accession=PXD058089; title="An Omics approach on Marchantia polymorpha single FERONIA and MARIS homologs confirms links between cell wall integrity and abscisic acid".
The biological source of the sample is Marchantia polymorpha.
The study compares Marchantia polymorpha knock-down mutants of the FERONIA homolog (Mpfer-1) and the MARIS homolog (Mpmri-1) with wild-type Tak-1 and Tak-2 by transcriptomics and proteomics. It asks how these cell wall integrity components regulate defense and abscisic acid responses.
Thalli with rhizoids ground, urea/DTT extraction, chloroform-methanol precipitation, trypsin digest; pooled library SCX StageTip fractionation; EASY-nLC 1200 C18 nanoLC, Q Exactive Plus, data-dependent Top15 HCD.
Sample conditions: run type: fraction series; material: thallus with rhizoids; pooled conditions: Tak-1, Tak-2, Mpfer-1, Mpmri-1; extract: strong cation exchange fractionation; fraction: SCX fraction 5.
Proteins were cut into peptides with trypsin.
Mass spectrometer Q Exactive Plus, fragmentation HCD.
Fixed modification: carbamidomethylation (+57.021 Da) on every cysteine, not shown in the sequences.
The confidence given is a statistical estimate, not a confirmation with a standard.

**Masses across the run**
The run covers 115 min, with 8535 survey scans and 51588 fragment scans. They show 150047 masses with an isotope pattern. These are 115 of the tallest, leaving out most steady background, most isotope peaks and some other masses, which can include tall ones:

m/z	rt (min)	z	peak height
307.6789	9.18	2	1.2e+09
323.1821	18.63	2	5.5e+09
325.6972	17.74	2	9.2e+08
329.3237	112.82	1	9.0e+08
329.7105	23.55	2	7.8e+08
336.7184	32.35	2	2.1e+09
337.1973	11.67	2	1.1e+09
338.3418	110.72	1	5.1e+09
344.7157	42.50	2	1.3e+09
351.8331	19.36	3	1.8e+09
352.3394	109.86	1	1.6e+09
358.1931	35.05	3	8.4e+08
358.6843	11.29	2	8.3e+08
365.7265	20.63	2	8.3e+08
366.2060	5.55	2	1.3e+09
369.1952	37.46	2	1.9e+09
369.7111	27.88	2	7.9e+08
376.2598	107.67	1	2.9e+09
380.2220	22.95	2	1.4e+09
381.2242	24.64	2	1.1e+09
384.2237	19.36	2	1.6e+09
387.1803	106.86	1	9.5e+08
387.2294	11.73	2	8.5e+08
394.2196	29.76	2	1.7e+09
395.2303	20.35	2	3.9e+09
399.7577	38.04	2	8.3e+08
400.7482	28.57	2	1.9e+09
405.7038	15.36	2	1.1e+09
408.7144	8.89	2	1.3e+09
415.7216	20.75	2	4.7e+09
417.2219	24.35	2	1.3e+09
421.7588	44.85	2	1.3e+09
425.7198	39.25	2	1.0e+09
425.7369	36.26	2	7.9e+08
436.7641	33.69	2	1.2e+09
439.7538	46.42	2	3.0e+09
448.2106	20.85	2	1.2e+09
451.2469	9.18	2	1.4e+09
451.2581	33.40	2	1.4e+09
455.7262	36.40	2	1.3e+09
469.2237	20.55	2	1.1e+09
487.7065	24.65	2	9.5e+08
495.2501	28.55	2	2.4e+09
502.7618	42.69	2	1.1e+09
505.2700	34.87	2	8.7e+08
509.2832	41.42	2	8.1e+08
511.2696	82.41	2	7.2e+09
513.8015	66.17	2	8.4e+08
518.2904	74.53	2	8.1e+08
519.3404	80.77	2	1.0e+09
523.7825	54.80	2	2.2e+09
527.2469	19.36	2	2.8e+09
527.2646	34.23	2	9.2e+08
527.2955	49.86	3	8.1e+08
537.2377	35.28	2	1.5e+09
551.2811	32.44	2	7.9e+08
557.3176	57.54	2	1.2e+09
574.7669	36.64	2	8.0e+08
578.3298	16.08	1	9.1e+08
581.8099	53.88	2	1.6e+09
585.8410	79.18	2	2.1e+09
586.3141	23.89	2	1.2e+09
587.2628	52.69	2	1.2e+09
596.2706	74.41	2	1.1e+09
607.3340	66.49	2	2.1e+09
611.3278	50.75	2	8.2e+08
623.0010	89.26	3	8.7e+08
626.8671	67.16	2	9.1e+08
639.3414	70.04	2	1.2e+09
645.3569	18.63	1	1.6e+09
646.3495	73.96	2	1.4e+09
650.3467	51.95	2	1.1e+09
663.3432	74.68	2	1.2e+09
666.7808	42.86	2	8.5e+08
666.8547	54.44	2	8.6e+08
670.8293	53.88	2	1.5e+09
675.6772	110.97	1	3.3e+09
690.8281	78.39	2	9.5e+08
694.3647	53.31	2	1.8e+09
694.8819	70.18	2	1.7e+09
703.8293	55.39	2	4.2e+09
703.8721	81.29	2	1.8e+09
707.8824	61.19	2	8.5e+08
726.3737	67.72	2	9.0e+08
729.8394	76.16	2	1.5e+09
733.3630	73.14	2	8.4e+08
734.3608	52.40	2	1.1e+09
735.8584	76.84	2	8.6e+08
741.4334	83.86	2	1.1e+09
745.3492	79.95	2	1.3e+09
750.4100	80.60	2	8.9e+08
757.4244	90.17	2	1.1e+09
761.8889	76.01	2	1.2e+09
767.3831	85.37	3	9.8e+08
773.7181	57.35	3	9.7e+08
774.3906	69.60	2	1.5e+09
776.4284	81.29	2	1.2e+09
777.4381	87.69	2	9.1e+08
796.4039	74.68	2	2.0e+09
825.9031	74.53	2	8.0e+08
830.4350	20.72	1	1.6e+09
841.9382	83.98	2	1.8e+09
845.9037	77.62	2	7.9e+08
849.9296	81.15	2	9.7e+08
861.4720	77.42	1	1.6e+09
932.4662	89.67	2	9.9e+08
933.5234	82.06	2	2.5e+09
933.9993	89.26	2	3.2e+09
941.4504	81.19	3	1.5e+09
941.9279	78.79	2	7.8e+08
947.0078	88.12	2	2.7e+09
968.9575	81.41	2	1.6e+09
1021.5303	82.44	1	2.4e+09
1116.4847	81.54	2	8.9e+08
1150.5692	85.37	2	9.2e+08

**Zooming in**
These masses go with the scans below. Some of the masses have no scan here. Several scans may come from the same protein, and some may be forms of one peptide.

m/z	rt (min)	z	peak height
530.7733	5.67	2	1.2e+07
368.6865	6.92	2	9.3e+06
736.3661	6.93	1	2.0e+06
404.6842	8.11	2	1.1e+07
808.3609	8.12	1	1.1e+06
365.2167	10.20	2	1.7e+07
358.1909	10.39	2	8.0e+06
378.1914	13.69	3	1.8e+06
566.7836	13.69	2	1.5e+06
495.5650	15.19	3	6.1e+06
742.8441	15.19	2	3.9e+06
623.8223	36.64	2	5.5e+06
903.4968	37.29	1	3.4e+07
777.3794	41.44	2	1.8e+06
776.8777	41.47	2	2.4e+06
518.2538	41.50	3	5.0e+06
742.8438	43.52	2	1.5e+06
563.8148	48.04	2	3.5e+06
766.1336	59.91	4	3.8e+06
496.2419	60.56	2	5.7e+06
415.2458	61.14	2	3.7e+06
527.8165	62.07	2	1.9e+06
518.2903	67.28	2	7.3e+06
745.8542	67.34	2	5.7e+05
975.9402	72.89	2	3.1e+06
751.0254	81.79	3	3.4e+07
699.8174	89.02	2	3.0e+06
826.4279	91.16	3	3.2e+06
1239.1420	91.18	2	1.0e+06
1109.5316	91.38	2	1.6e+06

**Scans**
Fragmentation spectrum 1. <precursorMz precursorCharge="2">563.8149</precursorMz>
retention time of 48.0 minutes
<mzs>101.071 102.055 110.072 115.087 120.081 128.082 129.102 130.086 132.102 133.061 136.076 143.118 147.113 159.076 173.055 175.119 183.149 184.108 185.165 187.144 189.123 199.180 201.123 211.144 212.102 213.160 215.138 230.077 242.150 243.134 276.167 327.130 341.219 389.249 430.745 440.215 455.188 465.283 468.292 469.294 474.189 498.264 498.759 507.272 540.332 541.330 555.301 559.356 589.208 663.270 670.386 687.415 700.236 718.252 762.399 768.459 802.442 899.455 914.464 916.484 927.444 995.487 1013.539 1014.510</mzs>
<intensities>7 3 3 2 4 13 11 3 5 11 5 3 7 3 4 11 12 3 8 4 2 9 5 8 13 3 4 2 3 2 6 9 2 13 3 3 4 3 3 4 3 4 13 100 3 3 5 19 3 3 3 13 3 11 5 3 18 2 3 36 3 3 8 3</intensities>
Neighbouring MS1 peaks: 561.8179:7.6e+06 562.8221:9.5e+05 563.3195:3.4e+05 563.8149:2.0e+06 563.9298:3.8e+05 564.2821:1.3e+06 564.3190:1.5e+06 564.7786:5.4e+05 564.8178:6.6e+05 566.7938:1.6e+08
Call: LPNDQGIITR, probability 99%
Source protein: Glycosyltransferase (AXG93_900s1010, A0A176W4K2)
Identified fragments:
mz,ion
175.119,y1
276.167,y2
389.249,y3
559.356,y5
687.415,y6
802.442,y7
916.484,y8
1013.539,y9
507.272,y9(2+)
211.144,b2
440.215,b4
670.386,y6-NH3
899.455,y8-NH3
498.264,y9-H2O(2+)
498.759,y9-NH3(2+)
183.149,a2
555.301,prec-NH3(2+)
184.108,internal PN-CO
187.144,internal IT-CO
212.102,internal PN
215.138,internal IT
230.077,internal ND
327.130,internal PND
455.188,internal PNDQ
101.071,immonium Q

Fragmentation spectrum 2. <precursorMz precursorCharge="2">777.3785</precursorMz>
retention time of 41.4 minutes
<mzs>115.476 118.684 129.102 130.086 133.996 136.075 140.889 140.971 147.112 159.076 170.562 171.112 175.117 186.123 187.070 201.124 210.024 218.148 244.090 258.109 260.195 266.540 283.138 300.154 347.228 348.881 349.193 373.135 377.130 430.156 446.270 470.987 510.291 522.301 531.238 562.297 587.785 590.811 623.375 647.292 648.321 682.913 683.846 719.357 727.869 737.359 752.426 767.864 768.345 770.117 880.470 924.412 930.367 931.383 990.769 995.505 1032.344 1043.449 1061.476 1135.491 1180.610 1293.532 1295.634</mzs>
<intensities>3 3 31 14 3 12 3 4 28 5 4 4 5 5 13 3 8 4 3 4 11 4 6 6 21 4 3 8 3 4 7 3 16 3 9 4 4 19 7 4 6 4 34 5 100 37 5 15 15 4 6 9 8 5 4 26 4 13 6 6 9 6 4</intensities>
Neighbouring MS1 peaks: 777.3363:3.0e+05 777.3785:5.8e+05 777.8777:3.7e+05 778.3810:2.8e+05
Call: ADADGKDQEIYSIK as its M+1 isotope, probability 99%
Source protein: 1,3-beta-glucan synthase (Mp_4g17120, A0AAF6BAR3)
Identified fragments:
mz,ion
147.112,y1
260.195,y2
347.228,y3
510.291,y4
623.375,y5
752.426,y6
880.470,y7
995.505,y8
562.297,y9(2+)
1180.610,y10
590.811,y10(2+)
1295.634,y11
648.321,y11(2+)
683.846,y12(2+)
187.070,b2
258.109,b3
373.135,b4
430.156,b5
930.367,b9
1043.449,b10
647.292,b12(2+)
129.102,y1-H2O
130.086,y1-NH3
159.076,a2
767.864,prec-H2O(2+)
186.123,internal GK
201.124,internal SI
244.090,internal DQ
136.075,immonium Y

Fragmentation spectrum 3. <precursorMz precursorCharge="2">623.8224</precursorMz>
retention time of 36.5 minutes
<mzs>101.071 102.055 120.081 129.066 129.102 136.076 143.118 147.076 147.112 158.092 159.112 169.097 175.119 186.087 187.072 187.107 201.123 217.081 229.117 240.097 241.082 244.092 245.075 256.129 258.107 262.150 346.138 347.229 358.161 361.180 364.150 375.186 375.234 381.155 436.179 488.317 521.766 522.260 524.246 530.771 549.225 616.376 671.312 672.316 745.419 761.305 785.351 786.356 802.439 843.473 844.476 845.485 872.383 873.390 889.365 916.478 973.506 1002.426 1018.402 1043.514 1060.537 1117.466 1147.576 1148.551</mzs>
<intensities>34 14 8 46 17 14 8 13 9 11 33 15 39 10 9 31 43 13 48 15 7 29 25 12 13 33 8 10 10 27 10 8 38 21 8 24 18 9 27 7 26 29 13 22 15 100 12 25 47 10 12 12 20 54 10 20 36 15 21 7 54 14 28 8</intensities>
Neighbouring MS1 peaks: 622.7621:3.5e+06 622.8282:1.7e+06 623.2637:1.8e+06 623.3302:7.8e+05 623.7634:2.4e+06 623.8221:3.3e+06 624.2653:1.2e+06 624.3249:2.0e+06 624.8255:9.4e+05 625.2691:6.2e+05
Call: VSSGNGEQILSR, probability 99%
Source protein: 1,3-beta-glucan synthase (Mp_4g17120, A0AAF6BAR3)
Identified fragments:
mz,ion
175.119,y1
262.150,y2
375.234,y3
488.317,y4
616.376,y5
745.419,y6
802.439,y7
916.478,y8
973.506,y9
1060.537,y10
530.771,y10(2+)
1147.576,y11
187.107,b2
158.092,y1-NH3
1043.514,y10-NH3
521.766,y10-H2O(2+)
522.260,y10-NH3(2+)
169.097,b2-H2O
256.129,b3-H2O
159.112,a2
101.071,immonium Q
102.055,immonium E
Further peaks fit a co-eluting peptide: GADESNFYGER, 2+, precursor 622.76. Ions: b2 129.066, b3 244.092, y3 361.180, y4 524.246, y5 671.312, y6 785.351, y7 872.383

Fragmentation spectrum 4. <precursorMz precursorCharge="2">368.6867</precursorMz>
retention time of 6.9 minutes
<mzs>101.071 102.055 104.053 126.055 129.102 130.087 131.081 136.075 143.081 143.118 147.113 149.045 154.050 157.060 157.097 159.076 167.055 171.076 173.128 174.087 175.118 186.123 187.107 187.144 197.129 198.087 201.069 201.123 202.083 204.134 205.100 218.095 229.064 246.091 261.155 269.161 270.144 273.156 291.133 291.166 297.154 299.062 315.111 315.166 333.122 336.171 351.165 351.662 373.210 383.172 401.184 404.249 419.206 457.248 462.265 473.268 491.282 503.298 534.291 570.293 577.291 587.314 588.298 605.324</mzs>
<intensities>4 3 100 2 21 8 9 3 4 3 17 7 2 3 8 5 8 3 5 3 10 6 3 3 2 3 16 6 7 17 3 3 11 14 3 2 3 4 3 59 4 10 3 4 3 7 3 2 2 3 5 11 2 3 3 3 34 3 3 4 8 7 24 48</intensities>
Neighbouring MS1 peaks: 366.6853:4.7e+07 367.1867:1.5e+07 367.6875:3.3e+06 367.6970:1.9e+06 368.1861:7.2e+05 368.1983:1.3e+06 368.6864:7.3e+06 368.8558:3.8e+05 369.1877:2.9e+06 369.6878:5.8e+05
Call: MNSISGK, probability 99%
Source protein: VHS domain-containing protein (AXG93_638s1330, A0A176W539)
Identified fragments:
mz,ion
147.113,y1
204.134,y2
291.166,y3
404.249,y4
491.282,y5
605.324,y6
246.091,b2
333.122,b3
129.102,y1-H2O
130.087,y1-NH3
186.123,y2-H2O
187.107,y2-NH3
273.156,y3-H2O
473.268,y5-H2O
587.314,y6-H2O
588.298,y6-NH3
229.064,b2-NH3
315.111,b3-H2O
218.095,a2
173.128,internal SI-CO
174.087,internal NS-CO
201.123,internal SI
202.083,internal NS
297.154,internal NSI-H2O
315.166,internal NSI
104.053,immonium M

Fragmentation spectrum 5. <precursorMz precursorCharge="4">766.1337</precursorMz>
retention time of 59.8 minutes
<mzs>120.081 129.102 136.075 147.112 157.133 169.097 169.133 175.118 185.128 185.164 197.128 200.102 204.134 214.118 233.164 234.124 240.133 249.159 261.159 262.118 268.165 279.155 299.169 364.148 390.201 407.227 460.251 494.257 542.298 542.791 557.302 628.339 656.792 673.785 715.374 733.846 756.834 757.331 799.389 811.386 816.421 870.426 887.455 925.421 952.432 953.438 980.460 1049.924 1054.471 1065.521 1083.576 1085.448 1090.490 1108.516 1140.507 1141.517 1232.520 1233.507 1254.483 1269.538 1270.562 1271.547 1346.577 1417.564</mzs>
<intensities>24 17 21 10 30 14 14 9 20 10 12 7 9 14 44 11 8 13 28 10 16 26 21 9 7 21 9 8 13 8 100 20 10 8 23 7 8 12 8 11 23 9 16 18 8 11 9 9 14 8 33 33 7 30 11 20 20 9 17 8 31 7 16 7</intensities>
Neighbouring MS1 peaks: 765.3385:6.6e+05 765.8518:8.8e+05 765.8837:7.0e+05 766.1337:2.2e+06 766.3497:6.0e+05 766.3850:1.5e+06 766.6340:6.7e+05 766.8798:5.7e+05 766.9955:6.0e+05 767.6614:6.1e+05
Call: VLDKYDESSAPAATNTTAAAPVATSAPPSTR as its M+1 isotope, probability 85%
Source protein: VHS domain-containing protein (AXG93_638s1330, A0A176W539)
Identified fragments:
mz,ion
175.118,y1
460.251,y4
557.302,y5
279.155,y5(2+)
628.339,y6
715.374,y7
816.421,y8
887.455,y9
1083.576,y11
542.298,y11(2+)
1108.516,b10
799.389,y8-NH3
870.426,y9-NH3
980.460,b20-H2O(2+)
185.164,a2
214.118,internal AAA
240.133,internal APA
268.165,internal APV
136.075,immonium Y

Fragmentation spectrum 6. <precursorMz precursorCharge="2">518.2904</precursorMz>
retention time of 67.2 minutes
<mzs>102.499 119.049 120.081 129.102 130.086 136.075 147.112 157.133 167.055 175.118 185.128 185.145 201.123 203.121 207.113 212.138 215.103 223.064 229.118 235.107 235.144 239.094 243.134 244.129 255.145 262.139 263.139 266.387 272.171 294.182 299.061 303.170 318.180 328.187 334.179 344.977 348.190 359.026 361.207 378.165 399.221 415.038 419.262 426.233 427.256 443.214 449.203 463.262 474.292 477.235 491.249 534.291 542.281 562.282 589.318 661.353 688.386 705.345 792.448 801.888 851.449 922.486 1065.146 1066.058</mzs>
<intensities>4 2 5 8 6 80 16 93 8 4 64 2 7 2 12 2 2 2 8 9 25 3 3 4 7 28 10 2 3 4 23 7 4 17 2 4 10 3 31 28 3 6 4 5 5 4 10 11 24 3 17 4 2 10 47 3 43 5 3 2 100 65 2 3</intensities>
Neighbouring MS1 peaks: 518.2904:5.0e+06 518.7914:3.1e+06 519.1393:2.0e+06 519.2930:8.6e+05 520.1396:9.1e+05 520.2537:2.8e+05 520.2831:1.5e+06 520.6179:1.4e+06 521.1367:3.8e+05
Call: IAYVDIVDK, probability 99%
Source protein: 1,3-beta-glucan synthase (Mp_4g17120, A0AAF6BAR3)
Identified fragments:
mz,ion
147.112,y1
262.139,y2
361.207,y3
474.292,y4
589.318,y5
688.386,y6
851.449,y7
426.233,y7(2+)
922.486,y8
185.128,b2
348.190,b3
562.282,b5
129.102,y1-H2O
130.086,y1-NH3
244.129,y2-H2O
157.133,a2
534.291,a5
201.123,internal DI-CO
207.113,internal AY-CO
215.103,internal VD
229.118,internal DI
235.107,internal AY
235.144,internal YV-CO
263.139,internal YV
328.187,internal VDI
378.165,internal YVD
427.256,internal VDIV
443.214,internal DIVD
449.203,internal AYVD
491.249,internal YVDI
136.075,immonium Y

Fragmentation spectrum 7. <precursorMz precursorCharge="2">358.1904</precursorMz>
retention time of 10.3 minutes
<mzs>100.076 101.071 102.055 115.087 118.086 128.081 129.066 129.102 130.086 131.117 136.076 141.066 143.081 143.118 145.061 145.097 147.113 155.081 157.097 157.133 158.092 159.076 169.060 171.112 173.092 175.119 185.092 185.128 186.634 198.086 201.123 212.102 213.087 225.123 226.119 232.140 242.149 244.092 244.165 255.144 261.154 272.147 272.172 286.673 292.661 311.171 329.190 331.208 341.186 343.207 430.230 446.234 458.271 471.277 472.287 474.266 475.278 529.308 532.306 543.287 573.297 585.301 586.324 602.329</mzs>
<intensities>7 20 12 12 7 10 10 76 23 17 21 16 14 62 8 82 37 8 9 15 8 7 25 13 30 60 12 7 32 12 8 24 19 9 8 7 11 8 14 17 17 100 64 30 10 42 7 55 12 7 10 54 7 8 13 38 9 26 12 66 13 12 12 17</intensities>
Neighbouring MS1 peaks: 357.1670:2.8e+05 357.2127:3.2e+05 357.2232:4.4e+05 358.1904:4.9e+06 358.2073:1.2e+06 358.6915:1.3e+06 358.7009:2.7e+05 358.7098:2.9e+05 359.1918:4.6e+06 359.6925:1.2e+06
Call: TAPDVGR, probability 75%
Source protein: C3H1-type domain-containing protein (AXG93_2376s1040, A0A176VET2), if the peptide is right
Identified fragments:
mz,ion
175.119,y1
232.140,y2
331.208,y3
446.234,y4
543.287,y5
272.147,y5(2+)
173.092,b2
158.092,y1-NH3
155.081,b2-H2O
145.097,a2
242.149,a3

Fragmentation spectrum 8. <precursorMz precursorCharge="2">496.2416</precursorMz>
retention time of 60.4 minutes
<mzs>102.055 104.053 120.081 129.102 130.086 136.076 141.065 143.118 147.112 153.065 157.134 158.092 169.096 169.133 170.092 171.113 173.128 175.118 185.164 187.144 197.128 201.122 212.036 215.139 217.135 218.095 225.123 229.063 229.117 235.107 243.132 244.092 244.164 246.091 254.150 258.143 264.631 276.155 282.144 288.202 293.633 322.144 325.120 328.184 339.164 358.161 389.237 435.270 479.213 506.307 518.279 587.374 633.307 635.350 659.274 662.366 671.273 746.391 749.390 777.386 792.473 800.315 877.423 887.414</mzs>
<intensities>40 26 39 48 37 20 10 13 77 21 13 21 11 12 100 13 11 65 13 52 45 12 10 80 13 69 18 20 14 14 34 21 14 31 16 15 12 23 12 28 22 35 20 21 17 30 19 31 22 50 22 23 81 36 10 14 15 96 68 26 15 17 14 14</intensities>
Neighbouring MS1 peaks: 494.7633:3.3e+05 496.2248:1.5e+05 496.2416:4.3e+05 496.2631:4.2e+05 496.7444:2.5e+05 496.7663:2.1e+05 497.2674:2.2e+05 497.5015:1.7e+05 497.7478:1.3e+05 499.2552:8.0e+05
Call: NMIDELEK, probability 99%
Source protein: 1,3-beta-glucan synthase (Mp_4g17120, A0AAF6BAR3)
Identified fragments:
mz,ion
147.112,y1
276.155,y2
389.237,y3
518.279,y4
633.307,y5
746.391,y6
877.423,y7
246.091,b2
129.102,y1-H2O
130.086,y1-NH3
258.143,y2-H2O
229.063,b2-NH3
218.095,a2
358.161,internal IDE
102.055,immonium E
104.053,immonium M
Further peaks fit a co-eluting peptide: ELNEAFLR, 2+, precursor 496.26. Ions: y1 175.118, b2 243.132, y2 288.202, y3 435.270, y4 506.307, y5 635.350, y6 749.390

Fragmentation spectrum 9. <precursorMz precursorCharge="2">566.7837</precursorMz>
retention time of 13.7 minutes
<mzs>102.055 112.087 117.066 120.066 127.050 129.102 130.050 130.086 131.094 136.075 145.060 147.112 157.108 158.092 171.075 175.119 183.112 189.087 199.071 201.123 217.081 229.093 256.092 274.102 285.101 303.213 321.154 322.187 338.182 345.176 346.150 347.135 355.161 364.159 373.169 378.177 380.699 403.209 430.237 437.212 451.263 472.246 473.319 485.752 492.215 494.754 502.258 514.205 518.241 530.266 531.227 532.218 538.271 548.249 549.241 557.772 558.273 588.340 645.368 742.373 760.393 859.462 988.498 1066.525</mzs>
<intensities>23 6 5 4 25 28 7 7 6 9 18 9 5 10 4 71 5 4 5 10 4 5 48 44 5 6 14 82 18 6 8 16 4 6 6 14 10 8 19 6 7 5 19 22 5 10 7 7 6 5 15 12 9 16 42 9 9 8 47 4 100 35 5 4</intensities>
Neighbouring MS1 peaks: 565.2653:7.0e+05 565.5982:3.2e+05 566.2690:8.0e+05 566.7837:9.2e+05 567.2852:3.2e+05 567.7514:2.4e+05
Call: GSEVDGDAVKR, probability 99%
Source protein: 1,3-beta-glucan synthase (Mp_4g17120, A0AAF6BAR3)
Identified fragments:
mz,ion
175.119,y1
303.213,y2
473.319,y4
588.340,y5
645.368,y6
760.393,y7
380.699,y7(2+)
859.462,y8
430.237,y8(2+)
988.498,y9
494.754,y9(2+)
538.271,y10(2+)
145.060,b2
274.102,b3
373.169,b4
157.108,y1-H2O
158.092,y1-NH3
485.752,y9-H2O(2+)
127.050,b2-H2O
256.092,b3-H2O
355.161,b4-H2O
117.066,a2
345.176,a4
557.772,prec-H2O(2+)
558.273,prec-NH3(2+)
189.087,internal SE-CO
199.071,internal SE-H2O
217.081,internal SE
102.055,immonium E
112.087,immonium R-NH3

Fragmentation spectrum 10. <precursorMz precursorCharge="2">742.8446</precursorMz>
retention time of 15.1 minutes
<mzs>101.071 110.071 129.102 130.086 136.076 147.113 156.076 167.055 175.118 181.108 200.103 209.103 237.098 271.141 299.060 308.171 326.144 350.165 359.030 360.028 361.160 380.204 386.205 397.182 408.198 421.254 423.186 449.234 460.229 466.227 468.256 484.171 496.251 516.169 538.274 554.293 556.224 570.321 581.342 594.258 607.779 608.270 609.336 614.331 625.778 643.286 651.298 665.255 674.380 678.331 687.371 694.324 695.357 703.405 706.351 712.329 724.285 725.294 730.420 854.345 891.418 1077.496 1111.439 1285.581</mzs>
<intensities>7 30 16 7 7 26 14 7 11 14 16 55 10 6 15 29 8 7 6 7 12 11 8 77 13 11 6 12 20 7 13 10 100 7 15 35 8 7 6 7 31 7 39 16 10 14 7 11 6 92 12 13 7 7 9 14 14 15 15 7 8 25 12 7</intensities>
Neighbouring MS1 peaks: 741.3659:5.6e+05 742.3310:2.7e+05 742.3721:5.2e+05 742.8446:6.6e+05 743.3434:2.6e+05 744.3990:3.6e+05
Call: AQAHGEMEEQQVK, probability 99%
Source protein: Uncharacterized protein (AXG93_2269s1110, A0A176VIP7)
Identified fragments:
mz,ion
147.113,y1
891.418,y7
1077.496,y9
607.779,y10(2+)
1285.581,y11
643.286,y11(2+)
200.103,b2
271.141,b3
408.198,b4
594.258,b6
725.294,b7
854.345,b8
1111.439,b10
556.224,b10(2+)
129.102,y1-H2O
130.086,y1-NH3
380.204,a4
101.071,immonium Q
110.071,immonium H

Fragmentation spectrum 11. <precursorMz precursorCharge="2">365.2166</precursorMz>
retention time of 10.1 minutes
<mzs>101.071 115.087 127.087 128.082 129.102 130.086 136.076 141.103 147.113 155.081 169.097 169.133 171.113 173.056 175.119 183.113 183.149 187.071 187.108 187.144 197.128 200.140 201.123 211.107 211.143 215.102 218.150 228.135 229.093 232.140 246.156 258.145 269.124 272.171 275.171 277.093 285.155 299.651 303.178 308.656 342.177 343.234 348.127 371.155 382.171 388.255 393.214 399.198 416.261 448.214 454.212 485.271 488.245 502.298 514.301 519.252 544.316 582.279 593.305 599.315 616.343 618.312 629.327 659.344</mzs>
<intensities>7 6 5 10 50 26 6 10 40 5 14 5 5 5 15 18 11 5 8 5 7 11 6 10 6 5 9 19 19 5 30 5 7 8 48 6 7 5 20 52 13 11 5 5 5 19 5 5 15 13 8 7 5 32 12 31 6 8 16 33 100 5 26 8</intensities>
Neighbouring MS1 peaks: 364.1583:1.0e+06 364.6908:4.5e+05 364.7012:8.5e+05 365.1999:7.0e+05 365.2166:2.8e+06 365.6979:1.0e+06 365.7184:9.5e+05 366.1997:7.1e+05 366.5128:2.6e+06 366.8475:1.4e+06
Call: INNIGAK, probability 99%
Source protein: Uncharacterized protein (AXG93_2269s1110, A0A176VIP7)
Identified fragments:
mz,ion
147.113,y1
218.150,y2
275.171,y3
388.255,y4
502.298,y5
616.343,y6
228.135,b2
342.177,b3
129.102,y1-H2O
130.086,y1-NH3
201.123,y2-NH3
258.145,y3-NH3
485.271,y5-NH3
599.315,y6-NH3
211.107,b2-NH3
200.140,a2
171.113,internal IG
229.093,internal NN
285.155,internal NIG
399.198,internal NNIG

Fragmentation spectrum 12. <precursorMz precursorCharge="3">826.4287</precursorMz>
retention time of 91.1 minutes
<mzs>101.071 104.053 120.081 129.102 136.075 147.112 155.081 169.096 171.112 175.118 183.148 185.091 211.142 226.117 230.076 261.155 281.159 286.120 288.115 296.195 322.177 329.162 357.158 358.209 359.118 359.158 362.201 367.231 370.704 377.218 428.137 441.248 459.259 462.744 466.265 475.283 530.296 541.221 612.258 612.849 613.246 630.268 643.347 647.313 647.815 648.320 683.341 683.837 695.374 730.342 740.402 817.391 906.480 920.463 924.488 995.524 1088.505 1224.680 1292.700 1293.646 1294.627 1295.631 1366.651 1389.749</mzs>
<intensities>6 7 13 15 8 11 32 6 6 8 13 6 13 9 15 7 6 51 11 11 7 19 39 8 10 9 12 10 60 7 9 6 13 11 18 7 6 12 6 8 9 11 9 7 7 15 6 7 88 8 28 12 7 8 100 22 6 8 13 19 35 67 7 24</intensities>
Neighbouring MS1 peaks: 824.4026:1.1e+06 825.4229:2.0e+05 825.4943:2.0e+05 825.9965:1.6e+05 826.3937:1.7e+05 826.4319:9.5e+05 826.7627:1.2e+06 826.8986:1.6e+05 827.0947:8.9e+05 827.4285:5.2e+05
Call: DNESLAPIFTPPSIAPSPPIGSNR, probability 90%
Source protein: VHS domain-containing protein (AXG93_638s1330, A0A176W539)
Identified fragments:
mz,ion
175.118,y1
643.347,y6
322.177,y6(2+)
740.402,y7
370.704,y7(2+)
924.488,y9
462.744,y9(2+)
995.524,y10
1292.700,y13
1389.749,y14
695.374,y14(2+)
230.076,b2
359.118,b3
630.268,b6
906.480,y9-H2O
428.137,b4-H2O
541.221,b5-H2O
612.258,b6-H2O
613.246,b6-NH3
169.096,internal AP
171.112,internal IG
183.148,internal PI-CO
185.091,internal PS
211.142,internal PI
358.209,internal PIF
459.259,internal PIFT
466.265,internal PPSIA
120.081,immonium F

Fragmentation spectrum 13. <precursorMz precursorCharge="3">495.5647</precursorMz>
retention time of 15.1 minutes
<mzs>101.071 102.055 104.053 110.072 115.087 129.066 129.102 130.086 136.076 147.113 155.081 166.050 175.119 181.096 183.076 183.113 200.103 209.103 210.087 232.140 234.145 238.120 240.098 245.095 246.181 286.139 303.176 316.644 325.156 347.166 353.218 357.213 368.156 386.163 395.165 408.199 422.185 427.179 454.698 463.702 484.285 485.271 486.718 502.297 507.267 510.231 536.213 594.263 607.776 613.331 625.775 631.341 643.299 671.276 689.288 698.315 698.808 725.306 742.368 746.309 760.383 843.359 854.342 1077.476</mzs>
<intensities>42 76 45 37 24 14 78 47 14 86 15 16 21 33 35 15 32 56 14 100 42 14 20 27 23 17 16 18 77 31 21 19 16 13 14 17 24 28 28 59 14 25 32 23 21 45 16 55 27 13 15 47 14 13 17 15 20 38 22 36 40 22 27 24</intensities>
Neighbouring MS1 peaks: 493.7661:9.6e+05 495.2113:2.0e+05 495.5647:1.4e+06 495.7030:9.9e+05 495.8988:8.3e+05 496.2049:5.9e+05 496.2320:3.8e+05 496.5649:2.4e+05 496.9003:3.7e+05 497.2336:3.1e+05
Same neutral mass as scan 10, in a different charge state and at about the same time. The peaks in common include that scan's b2, b4, b6, b7, b8, y1, y10(2+) and y11(2+).
Call: AQAHGEMEEQQVK, probability 99%
Source protein: Uncharacterized protein (AXG93_2269s1110, A0A176VIP7)
Identified fragments:
mz,ion
147.113,y1
246.181,y2
502.297,y4
631.341,y5
760.383,y6
607.776,y10(2+)
643.299,y11(2+)
200.103,b2
408.199,b4
594.263,b6
725.306,b7
854.342,b8
129.102,y1-H2O
130.086,y1-NH3
357.213,y3-NH3
484.285,y4-H2O
485.271,y4-NH3
613.331,y5-H2O
742.368,y6-H2O
698.315,y12-H2O(2+)
698.808,y12-NH3(2+)
183.076,b2-NH3
395.165,internal AHGE
101.071,immonium Q
102.055,immonium E
104.053,immonium M
110.072,immonium H

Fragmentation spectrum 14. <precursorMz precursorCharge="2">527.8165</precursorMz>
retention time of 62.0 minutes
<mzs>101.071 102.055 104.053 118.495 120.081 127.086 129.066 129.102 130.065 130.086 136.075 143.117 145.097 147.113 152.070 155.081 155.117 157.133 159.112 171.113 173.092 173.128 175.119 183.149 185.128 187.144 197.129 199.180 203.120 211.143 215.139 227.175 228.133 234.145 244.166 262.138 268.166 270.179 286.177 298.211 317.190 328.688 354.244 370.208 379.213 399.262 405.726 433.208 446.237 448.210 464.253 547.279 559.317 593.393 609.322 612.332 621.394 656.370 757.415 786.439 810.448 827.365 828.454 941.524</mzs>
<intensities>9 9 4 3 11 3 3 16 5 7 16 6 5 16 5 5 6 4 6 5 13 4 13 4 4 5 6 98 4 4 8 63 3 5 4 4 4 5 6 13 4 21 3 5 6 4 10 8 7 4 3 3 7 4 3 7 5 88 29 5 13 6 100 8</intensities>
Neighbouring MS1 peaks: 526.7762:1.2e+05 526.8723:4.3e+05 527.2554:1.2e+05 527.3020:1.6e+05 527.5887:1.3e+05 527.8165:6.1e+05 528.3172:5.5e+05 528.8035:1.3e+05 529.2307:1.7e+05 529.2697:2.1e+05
Call: LLATPLEAAR, probability 99%
Source protein: Glycosyltransferase (AXG93_900s1010, A0A176W4K2)
Identified fragments:
mz,ion
175.119,y1
317.190,y3
446.237,y4
559.317,y5
656.370,y6
328.688,y6(2+)
757.415,y7
379.213,y7(2+)
828.454,y8
941.524,y9
227.175,b2
298.211,b3
399.262,b4
370.208,y7-H2O(2+)
810.448,y8-H2O
405.726,y8-H2O(2+)
199.180,a2
145.097,internal AT-CO
155.081,internal AT-H2O
157.133,internal LA-CO
173.092,internal AT
183.149,internal PL-CO
185.128,internal LA
211.143,internal PL
268.166,internal LAT-H2O
286.177,internal LAT
102.055,immonium E

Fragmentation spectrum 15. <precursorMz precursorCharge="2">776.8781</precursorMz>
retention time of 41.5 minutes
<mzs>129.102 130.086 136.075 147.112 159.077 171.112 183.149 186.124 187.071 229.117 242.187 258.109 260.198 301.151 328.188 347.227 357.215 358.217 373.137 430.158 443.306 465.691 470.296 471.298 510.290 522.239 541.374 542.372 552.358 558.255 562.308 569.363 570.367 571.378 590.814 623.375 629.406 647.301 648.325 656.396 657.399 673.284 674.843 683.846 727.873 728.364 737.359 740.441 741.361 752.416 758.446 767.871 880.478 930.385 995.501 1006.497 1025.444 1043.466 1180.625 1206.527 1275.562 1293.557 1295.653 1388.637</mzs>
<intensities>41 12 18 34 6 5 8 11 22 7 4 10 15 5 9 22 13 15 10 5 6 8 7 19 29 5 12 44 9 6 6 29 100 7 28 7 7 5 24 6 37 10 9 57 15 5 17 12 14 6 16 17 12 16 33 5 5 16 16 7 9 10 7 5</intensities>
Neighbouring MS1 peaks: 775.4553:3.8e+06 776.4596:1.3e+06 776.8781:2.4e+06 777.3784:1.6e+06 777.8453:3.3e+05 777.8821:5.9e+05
Call: ADADGKDQEIYSIK, probability 99%
Source protein: 1,3-beta-glucan synthase (Mp_4g17120, A0AAF6BAR3)
Identified fragments:
mz,ion
147.112,y1
260.198,y2
347.227,y3
510.290,y4
623.375,y5
752.416,y6
880.478,y7
995.501,y8
562.308,y9(2+)
1180.625,y10
590.814,y10(2+)
1295.653,y11
648.325,y11(2+)
683.846,y12(2+)
741.361,y13(2+)
187.071,b2
258.109,b3
373.137,b4
430.158,b5
558.255,b6
673.284,b7
930.385,b9
465.691,b9(2+)
1043.466,b10
522.239,b10(2+)
1206.527,b11
1293.557,b12
129.102,y1-H2O
130.086,y1-NH3
242.187,y2-H2O
674.843,y12-H2O(2+)
1025.444,b10-H2O
1275.562,b12-H2O
1388.637,b13-H2O
159.077,a2
767.871,prec-H2O(2+)
186.124,internal GK
301.151,internal DGK
136.075,immonium Y

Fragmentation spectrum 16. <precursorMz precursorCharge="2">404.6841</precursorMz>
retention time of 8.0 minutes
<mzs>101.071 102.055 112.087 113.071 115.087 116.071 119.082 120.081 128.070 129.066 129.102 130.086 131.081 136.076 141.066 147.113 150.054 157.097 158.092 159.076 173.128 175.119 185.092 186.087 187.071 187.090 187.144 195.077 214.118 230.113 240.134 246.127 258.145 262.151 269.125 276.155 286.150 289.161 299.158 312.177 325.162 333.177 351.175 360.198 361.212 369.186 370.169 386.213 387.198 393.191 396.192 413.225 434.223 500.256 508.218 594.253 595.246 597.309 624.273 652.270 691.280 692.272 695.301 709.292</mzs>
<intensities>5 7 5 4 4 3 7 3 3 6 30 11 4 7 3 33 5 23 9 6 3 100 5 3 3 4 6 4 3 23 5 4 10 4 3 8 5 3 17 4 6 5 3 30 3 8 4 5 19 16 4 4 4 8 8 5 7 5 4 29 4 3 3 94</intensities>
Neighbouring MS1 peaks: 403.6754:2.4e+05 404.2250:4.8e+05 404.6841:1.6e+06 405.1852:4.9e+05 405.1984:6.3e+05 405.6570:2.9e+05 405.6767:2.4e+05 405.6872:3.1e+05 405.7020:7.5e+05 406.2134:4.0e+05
Call: VGGSDMSR, probability 99%
Source protein: VHS domain-containing protein (AXG93_638s1330, A0A176W539)
Identified fragments:
mz,ion
175.119,y1
262.151,y2
393.191,y3
508.218,y4
595.246,y5
652.270,y6
709.292,y7
157.097,b2
214.118,b3
158.092,y1-NH3
691.280,y7-H2O
692.272,y7-NH3
129.102,a2
112.087,immonium R-NH3

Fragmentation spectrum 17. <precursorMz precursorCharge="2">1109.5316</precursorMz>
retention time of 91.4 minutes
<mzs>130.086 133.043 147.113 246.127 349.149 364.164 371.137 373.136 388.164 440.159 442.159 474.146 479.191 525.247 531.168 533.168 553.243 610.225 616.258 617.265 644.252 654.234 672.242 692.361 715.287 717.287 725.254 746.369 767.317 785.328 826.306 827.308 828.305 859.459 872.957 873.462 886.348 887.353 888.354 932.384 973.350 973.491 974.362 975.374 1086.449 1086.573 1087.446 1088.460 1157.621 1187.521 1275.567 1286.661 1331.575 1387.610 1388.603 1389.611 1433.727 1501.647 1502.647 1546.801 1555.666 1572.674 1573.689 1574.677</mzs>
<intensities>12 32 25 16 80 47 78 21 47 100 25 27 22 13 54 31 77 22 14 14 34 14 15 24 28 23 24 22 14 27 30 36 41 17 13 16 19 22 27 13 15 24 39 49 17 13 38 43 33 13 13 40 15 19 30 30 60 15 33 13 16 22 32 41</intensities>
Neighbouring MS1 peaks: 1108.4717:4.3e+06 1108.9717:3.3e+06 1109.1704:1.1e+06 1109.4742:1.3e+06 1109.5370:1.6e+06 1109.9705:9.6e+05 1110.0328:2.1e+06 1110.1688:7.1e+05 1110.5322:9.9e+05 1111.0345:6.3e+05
Call: AGDDDPTLFEALNLNDELQK, probability 99%
Source protein: VHS domain-containing protein (AXG93_638s1330, A0A176W539)
Identified fragments:
mz,ion
147.113,y1
746.369,y6
859.459,y7
973.491,y8
1086.573,y9
1157.621,y10
1286.661,y11
1433.727,y12
1546.801,y13
872.957,y15(2+)
474.146,b5
672.242,b7
785.328,b8
932.384,b9
130.086,y1-NH3
654.234,b7-H2O
767.317,b8-H2O
644.252,a7
873.462,y15(2+) 13C

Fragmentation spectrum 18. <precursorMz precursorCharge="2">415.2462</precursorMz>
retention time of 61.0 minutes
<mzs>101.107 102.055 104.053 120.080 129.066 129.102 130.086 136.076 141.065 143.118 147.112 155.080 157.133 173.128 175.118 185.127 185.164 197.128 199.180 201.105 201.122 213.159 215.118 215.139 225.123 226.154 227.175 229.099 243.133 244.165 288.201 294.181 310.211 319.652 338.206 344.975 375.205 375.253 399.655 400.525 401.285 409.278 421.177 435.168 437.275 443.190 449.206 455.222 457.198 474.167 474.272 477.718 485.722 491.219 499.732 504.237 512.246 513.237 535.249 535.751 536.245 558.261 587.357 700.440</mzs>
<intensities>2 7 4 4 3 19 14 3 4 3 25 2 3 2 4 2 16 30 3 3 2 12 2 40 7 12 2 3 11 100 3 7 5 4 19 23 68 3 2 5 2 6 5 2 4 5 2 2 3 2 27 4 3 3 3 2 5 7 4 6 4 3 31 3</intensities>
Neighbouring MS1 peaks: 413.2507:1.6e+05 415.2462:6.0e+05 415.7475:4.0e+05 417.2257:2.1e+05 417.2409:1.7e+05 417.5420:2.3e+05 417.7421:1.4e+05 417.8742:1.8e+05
Call: ELLVMPK, probability 99%
Source protein: 1,3-beta-glucan synthase (Mp_4g17120, A0AAF6BAR3)
Identified fragments:
mz,ion
147.112,y1
244.165,y2
375.205,y3
474.272,y4
587.357,y5
294.181,y5(2+)
700.440,y6
243.133,b2
129.102,y1-H2O
130.086,y1-NH3
226.154,y2-H2O
225.123,b2-H2O
338.206,b3-H2O
437.275,b4-H2O
102.055,a1
215.139,a2
185.164,internal LV-CO
199.180,internal LL-CO
201.105,internal MP-CO
213.159,internal LV
227.175,internal LL
229.099,internal MP
101.107,immonium K
104.053,immonium M

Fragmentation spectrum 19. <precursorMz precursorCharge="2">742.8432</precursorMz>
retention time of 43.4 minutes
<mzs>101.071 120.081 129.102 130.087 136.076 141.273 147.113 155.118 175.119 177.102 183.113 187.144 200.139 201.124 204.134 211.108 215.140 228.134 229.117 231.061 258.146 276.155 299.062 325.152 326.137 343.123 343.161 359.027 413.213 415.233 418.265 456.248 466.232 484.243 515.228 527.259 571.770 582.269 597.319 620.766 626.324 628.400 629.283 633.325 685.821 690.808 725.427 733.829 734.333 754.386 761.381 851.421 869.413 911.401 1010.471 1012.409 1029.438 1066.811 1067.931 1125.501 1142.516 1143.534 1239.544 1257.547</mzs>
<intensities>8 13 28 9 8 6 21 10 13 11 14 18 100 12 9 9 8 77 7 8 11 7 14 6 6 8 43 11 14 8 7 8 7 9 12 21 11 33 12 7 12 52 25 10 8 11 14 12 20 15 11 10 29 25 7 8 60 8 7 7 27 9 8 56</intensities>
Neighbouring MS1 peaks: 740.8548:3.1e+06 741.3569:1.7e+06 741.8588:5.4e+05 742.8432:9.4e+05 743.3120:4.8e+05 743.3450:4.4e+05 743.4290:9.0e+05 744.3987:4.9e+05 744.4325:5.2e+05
Call: NLDLCDQVNHEK, probability 99%
Source protein: VHS domain-containing protein (AXG93_638s1330, A0A176W539)
Identified fragments:
mz,ion
147.113,y1
276.155,y2
413.213,y3
527.259,y4
626.324,y5
754.386,y6
869.413,y7
1029.438,y8
515.228,y8(2+)
1142.516,y9
571.770,y9(2+)
1257.547,y10
629.283,y10(2+)
685.821,y11(2+)
228.134,b2
343.161,b3
456.248,b4
129.102,y1-H2O
130.087,y1-NH3
258.146,y2-H2O
1012.409,y8-NH3
1125.501,y9-NH3
1239.544,y10-H2O
620.766,y10-NH3(2+)
211.108,b2-NH3
325.152,b3-H2O
326.137,b3-NH3
200.139,a2
733.829,prec-H2O(2+)
734.333,prec-NH3(2+)
201.124,internal LD-CO
229.117,internal LD
101.071,immonium Q

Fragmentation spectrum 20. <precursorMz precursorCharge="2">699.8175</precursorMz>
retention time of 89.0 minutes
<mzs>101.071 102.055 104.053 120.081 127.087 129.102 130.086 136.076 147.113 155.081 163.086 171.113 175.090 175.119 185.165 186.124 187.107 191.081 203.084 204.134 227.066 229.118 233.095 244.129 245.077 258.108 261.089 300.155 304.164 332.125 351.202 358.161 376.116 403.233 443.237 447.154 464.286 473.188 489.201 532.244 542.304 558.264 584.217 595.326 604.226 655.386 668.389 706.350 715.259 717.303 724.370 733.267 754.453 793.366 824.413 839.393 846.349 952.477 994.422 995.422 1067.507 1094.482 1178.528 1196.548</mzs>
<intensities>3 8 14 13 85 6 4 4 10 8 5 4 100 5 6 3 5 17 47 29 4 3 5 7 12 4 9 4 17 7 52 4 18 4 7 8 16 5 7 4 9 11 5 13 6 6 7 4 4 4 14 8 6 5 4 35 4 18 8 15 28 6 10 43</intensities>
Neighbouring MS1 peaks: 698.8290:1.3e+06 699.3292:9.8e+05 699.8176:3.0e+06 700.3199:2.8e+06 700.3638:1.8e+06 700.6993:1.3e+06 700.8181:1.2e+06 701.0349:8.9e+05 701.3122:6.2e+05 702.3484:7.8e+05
Call: AMEDLDEMIFGK, probability 99%
Source protein: VHS domain-containing protein (AXG93_638s1330, A0A176W539)
Identified fragments:
mz,ion
147.113,y1
204.134,y2
351.202,y3
464.286,y4
595.326,y5
724.370,y6
839.393,y7
952.477,y8
1067.507,y9
1196.548,y10
203.084,b2
332.125,b3
447.154,b4
129.102,y1-H2O
130.086,y1-NH3
186.124,y2-H2O
187.107,y2-NH3
1178.528,y10-H2O
175.090,a2
227.066,internal ED-H2O
229.118,internal DL
233.095,internal ME-CO
245.077,internal ED
261.089,internal ME
358.161,internal EDL
376.116,internal MED
473.188,internal EDLD
489.201,internal MEDL
102.055,immonium E
104.053,immonium M
120.081,immonium F

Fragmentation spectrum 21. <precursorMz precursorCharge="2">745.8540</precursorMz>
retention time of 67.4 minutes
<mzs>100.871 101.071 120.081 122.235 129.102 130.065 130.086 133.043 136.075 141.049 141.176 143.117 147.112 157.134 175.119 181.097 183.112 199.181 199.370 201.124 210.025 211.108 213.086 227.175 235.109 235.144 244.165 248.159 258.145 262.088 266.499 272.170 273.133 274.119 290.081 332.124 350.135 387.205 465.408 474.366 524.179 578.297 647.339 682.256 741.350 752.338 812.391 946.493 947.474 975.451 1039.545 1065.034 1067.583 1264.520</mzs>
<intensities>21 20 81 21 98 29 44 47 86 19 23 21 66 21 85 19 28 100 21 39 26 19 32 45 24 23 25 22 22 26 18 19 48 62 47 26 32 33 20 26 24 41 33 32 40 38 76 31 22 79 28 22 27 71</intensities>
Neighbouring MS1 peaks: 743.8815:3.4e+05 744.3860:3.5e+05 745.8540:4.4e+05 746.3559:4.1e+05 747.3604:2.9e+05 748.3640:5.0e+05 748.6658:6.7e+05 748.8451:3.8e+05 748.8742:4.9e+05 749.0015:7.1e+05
Call: ILCEYAYTMAQK, probability 98%
Source protein: 1,3-beta-glucan synthase (Mp_4g17120, A0AAF6BAR3)
Identified fragments:
mz,ion
147.112,y1
578.297,y5
741.350,y6
812.391,y7
975.451,y8
1264.520,y10
227.175,b2
387.205,b3
129.102,y1-H2O
130.086,y1-NH3
258.145,y2-NH3
199.181,a2
524.179,internal CEYA
101.071,immonium Q
133.043,immonium C(cam)
136.075,immonium Y

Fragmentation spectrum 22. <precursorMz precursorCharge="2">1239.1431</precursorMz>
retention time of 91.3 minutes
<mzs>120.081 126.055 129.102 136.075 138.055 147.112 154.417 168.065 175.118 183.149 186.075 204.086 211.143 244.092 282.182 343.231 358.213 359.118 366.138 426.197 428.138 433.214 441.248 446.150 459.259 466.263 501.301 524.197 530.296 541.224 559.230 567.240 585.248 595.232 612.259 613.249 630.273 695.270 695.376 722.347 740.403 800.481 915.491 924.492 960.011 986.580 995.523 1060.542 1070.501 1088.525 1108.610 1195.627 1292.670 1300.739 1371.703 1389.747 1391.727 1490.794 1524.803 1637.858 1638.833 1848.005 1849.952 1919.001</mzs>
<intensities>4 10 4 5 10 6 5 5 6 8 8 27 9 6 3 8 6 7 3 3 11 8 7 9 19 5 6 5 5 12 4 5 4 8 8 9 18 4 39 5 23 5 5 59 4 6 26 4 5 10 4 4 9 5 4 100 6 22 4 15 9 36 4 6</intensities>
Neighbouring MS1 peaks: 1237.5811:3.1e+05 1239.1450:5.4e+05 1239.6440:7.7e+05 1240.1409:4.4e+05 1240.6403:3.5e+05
The same neutral mass as scan 12, at another charge and at about the same time. Shared peaks include scan 12's b3, b6, y1, y7, y9, y10, y14 and y14(2+).
Call: DNESLAPIFTPPSIAPSPPIGSNR, probability 99%
Source protein: VHS domain-containing protein (AXG93_638s1330, A0A176W539)
Identified fragments:
mz,ion
175.118,y1
433.214,y4
740.403,y7
924.492,y9
995.523,y10
1108.610,y11
1195.627,y12
1292.670,y13
1389.747,y14
695.376,y14(2+)
1490.794,y15
1637.858,y16
1848.005,y18
1919.001,y19
960.011,y19(2+)
359.118,b3
446.150,b4
559.230,b5
630.273,b6
1088.525,b10
915.491,y18-H2O(2+)
428.138,b4-H2O
541.224,b5-H2O
612.259,b6-H2O
613.249,b6-NH3
1070.501,b10-H2O
183.149,internal PI-CO
211.143,internal PI
244.092,internal NE
282.182,internal LAP
358.213,internal PIF
459.259,internal PIFT
466.263,internal PPSIA
120.081,immonium F

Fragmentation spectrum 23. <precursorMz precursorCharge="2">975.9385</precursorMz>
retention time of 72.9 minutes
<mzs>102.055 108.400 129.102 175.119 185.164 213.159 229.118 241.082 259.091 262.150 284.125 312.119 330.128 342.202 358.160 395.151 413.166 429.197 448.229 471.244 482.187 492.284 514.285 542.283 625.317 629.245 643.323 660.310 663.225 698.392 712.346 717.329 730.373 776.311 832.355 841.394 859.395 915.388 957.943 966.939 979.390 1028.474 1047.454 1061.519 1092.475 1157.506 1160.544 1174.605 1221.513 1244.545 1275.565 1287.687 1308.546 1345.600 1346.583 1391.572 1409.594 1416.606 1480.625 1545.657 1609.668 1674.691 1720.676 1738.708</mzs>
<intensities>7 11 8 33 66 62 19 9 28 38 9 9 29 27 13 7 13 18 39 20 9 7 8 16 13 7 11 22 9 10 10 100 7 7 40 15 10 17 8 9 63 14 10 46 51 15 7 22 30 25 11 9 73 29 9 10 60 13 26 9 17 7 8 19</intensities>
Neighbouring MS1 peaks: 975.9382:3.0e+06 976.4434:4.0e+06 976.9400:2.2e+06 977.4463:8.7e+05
Call: IVEEATSEIM[Oxidation]DGPDWSR, probability 99%
Source protein: VHS domain-containing protein (AXG93_638s1330, A0A176W539)
Identified fragments:
mz,ion
175.119,y1
262.150,y2
448.229,y3
660.310,y5
717.329,y6
832.355,y7
979.390,y8
1092.475,y9
1221.513,y10
1308.546,y11
1409.594,y12
1480.625,y13
1609.668,y14
1738.708,y15
213.159,b2
342.202,b3
471.244,b4
542.283,b5
643.323,b6
859.395,b8
915.388,y8-CH4SO
1028.474,y9-CH4SO
1244.545,y11-CH4SO
1345.600,y12-CH4SO
1391.572,y12-H2O
625.317,b6-H2O
712.346,b7-H2O
841.394,b8-H2O
185.164,a2
514.285,a5
966.939,prec-H2O(2+)
229.118,internal VE
241.082,internal EE-H2O
259.091,internal EE
312.119,internal EEA-H2O
330.128,internal EEA
358.160,internal VEE
429.197,internal VEEA
102.055,immonium E

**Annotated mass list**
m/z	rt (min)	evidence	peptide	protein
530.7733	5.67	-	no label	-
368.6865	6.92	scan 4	MNSISGK	VHS domain-containing protein (A0A176W539)
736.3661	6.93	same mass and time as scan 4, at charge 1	MNSISGK	VHS domain-containing protein (A0A176W539)
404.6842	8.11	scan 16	VGGSDMSR	VHS domain-containing protein (A0A176W539)
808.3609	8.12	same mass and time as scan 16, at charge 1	VGGSDMSR	VHS domain-containing protein (A0A176W539)
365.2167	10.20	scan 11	INNIGAK	Uncharacterized protein (A0A176VIP7)
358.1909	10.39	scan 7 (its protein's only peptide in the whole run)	TAPDVGR (uncertain)	C3H1-type domain-containing protein (A0A176VET2), if the peptide is right (rests on one peptide)
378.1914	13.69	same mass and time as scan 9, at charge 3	GSEVDGDAVKR	1,3-beta-glucan synthase (A0AAF6BAR3)
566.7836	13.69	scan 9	GSEVDGDAVKR	1,3-beta-glucan synthase (A0AAF6BAR3)
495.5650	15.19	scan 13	AQAHGEMEEQQVK	Uncharacterized protein (A0A176VIP7)
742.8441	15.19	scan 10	AQAHGEMEEQQVK	Uncharacterized protein (A0A176VIP7)
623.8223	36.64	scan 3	VSSGNGEQILSR	1,3-beta-glucan synthase (A0AAF6BAR3)
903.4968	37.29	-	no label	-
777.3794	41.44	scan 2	ADADGKDQEIYSIK as its M+1 isotope	1,3-beta-glucan synthase (A0AAF6BAR3)
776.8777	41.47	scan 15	ADADGKDQEIYSIK	1,3-beta-glucan synthase (A0AAF6BAR3)
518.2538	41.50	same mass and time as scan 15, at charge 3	ADADGKDQEIYSIK	1,3-beta-glucan synthase (A0AAF6BAR3)
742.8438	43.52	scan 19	NLDLCDQVNHEK	VHS domain-containing protein (A0A176W539)
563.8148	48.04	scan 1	LPNDQGIITR	Glycosyltransferase (A0A176W4K2)
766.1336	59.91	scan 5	VLDKYDESSAPAATNTTAAAPVATSAPPSTR as its M+1 isotope	VHS domain-containing protein (A0A176W539)
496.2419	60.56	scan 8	NMIDELEK	1,3-beta-glucan synthase (A0AAF6BAR3)
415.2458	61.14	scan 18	ELLVMPK	1,3-beta-glucan synthase (A0AAF6BAR3)
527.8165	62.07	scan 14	LLATPLEAAR	Glycosyltransferase (A0A176W4K2)
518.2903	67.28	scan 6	IAYVDIVDK	1,3-beta-glucan synthase (A0AAF6BAR3)
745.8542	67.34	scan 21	ILCEYAYTMAQK	1,3-beta-glucan synthase (A0AAF6BAR3)
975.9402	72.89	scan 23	IVEEATSEIM[Oxidation]DGPDWSR	VHS domain-containing protein (A0A176W539)
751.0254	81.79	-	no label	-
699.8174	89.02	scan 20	AMEDLDEMIFGK	VHS domain-containing protein (A0A176W539)
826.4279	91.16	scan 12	DNESLAPIFTPPSIAPSPPIGSNR	VHS domain-containing protein (A0A176W539)
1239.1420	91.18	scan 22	DNESLAPIFTPPSIAPSPPIGSNR	VHS domain-containing protein (A0A176W539)
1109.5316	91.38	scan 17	AGDDDPTLFEALNLNDELQK	VHS domain-containing protein (A0A176W539)

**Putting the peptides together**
- Scans 1 and 14: 2 peptides of Glycosyltransferase (AXG93_900s1010, A0A176W4K2). These scans cover residues 160-169 and 438-447 of its 542 residues.
- Scans 2, 3, 6, 8, 9, 15, 18 and 21: 7 peptides of 1,3-beta-glucan synthase (Mp_4g17120, A0AAF6BAR3). These scans cover residues 77-88, 141-148, 312-322, 849-855, 1252-1260, 1283-1296 and 1471-1482 of its 1930 residues.
- Scans 4, 5, 12, 16, 17, 19, 20, 22 and 23: 8 peptides of VHS domain-containing protein (AXG93_638s1330, A0A176W539). These scans cover residues 224-231, 237-243, 257-285, 392-415, 497-547 and 597-608 of its 614 residues.
- Scans 10, 11 and 13: 2 peptides of Uncharacterized protein (AXG93_2269s1110, A0A176VIP7). These scans cover residues 15-21 and 40-52 of its 108 residues.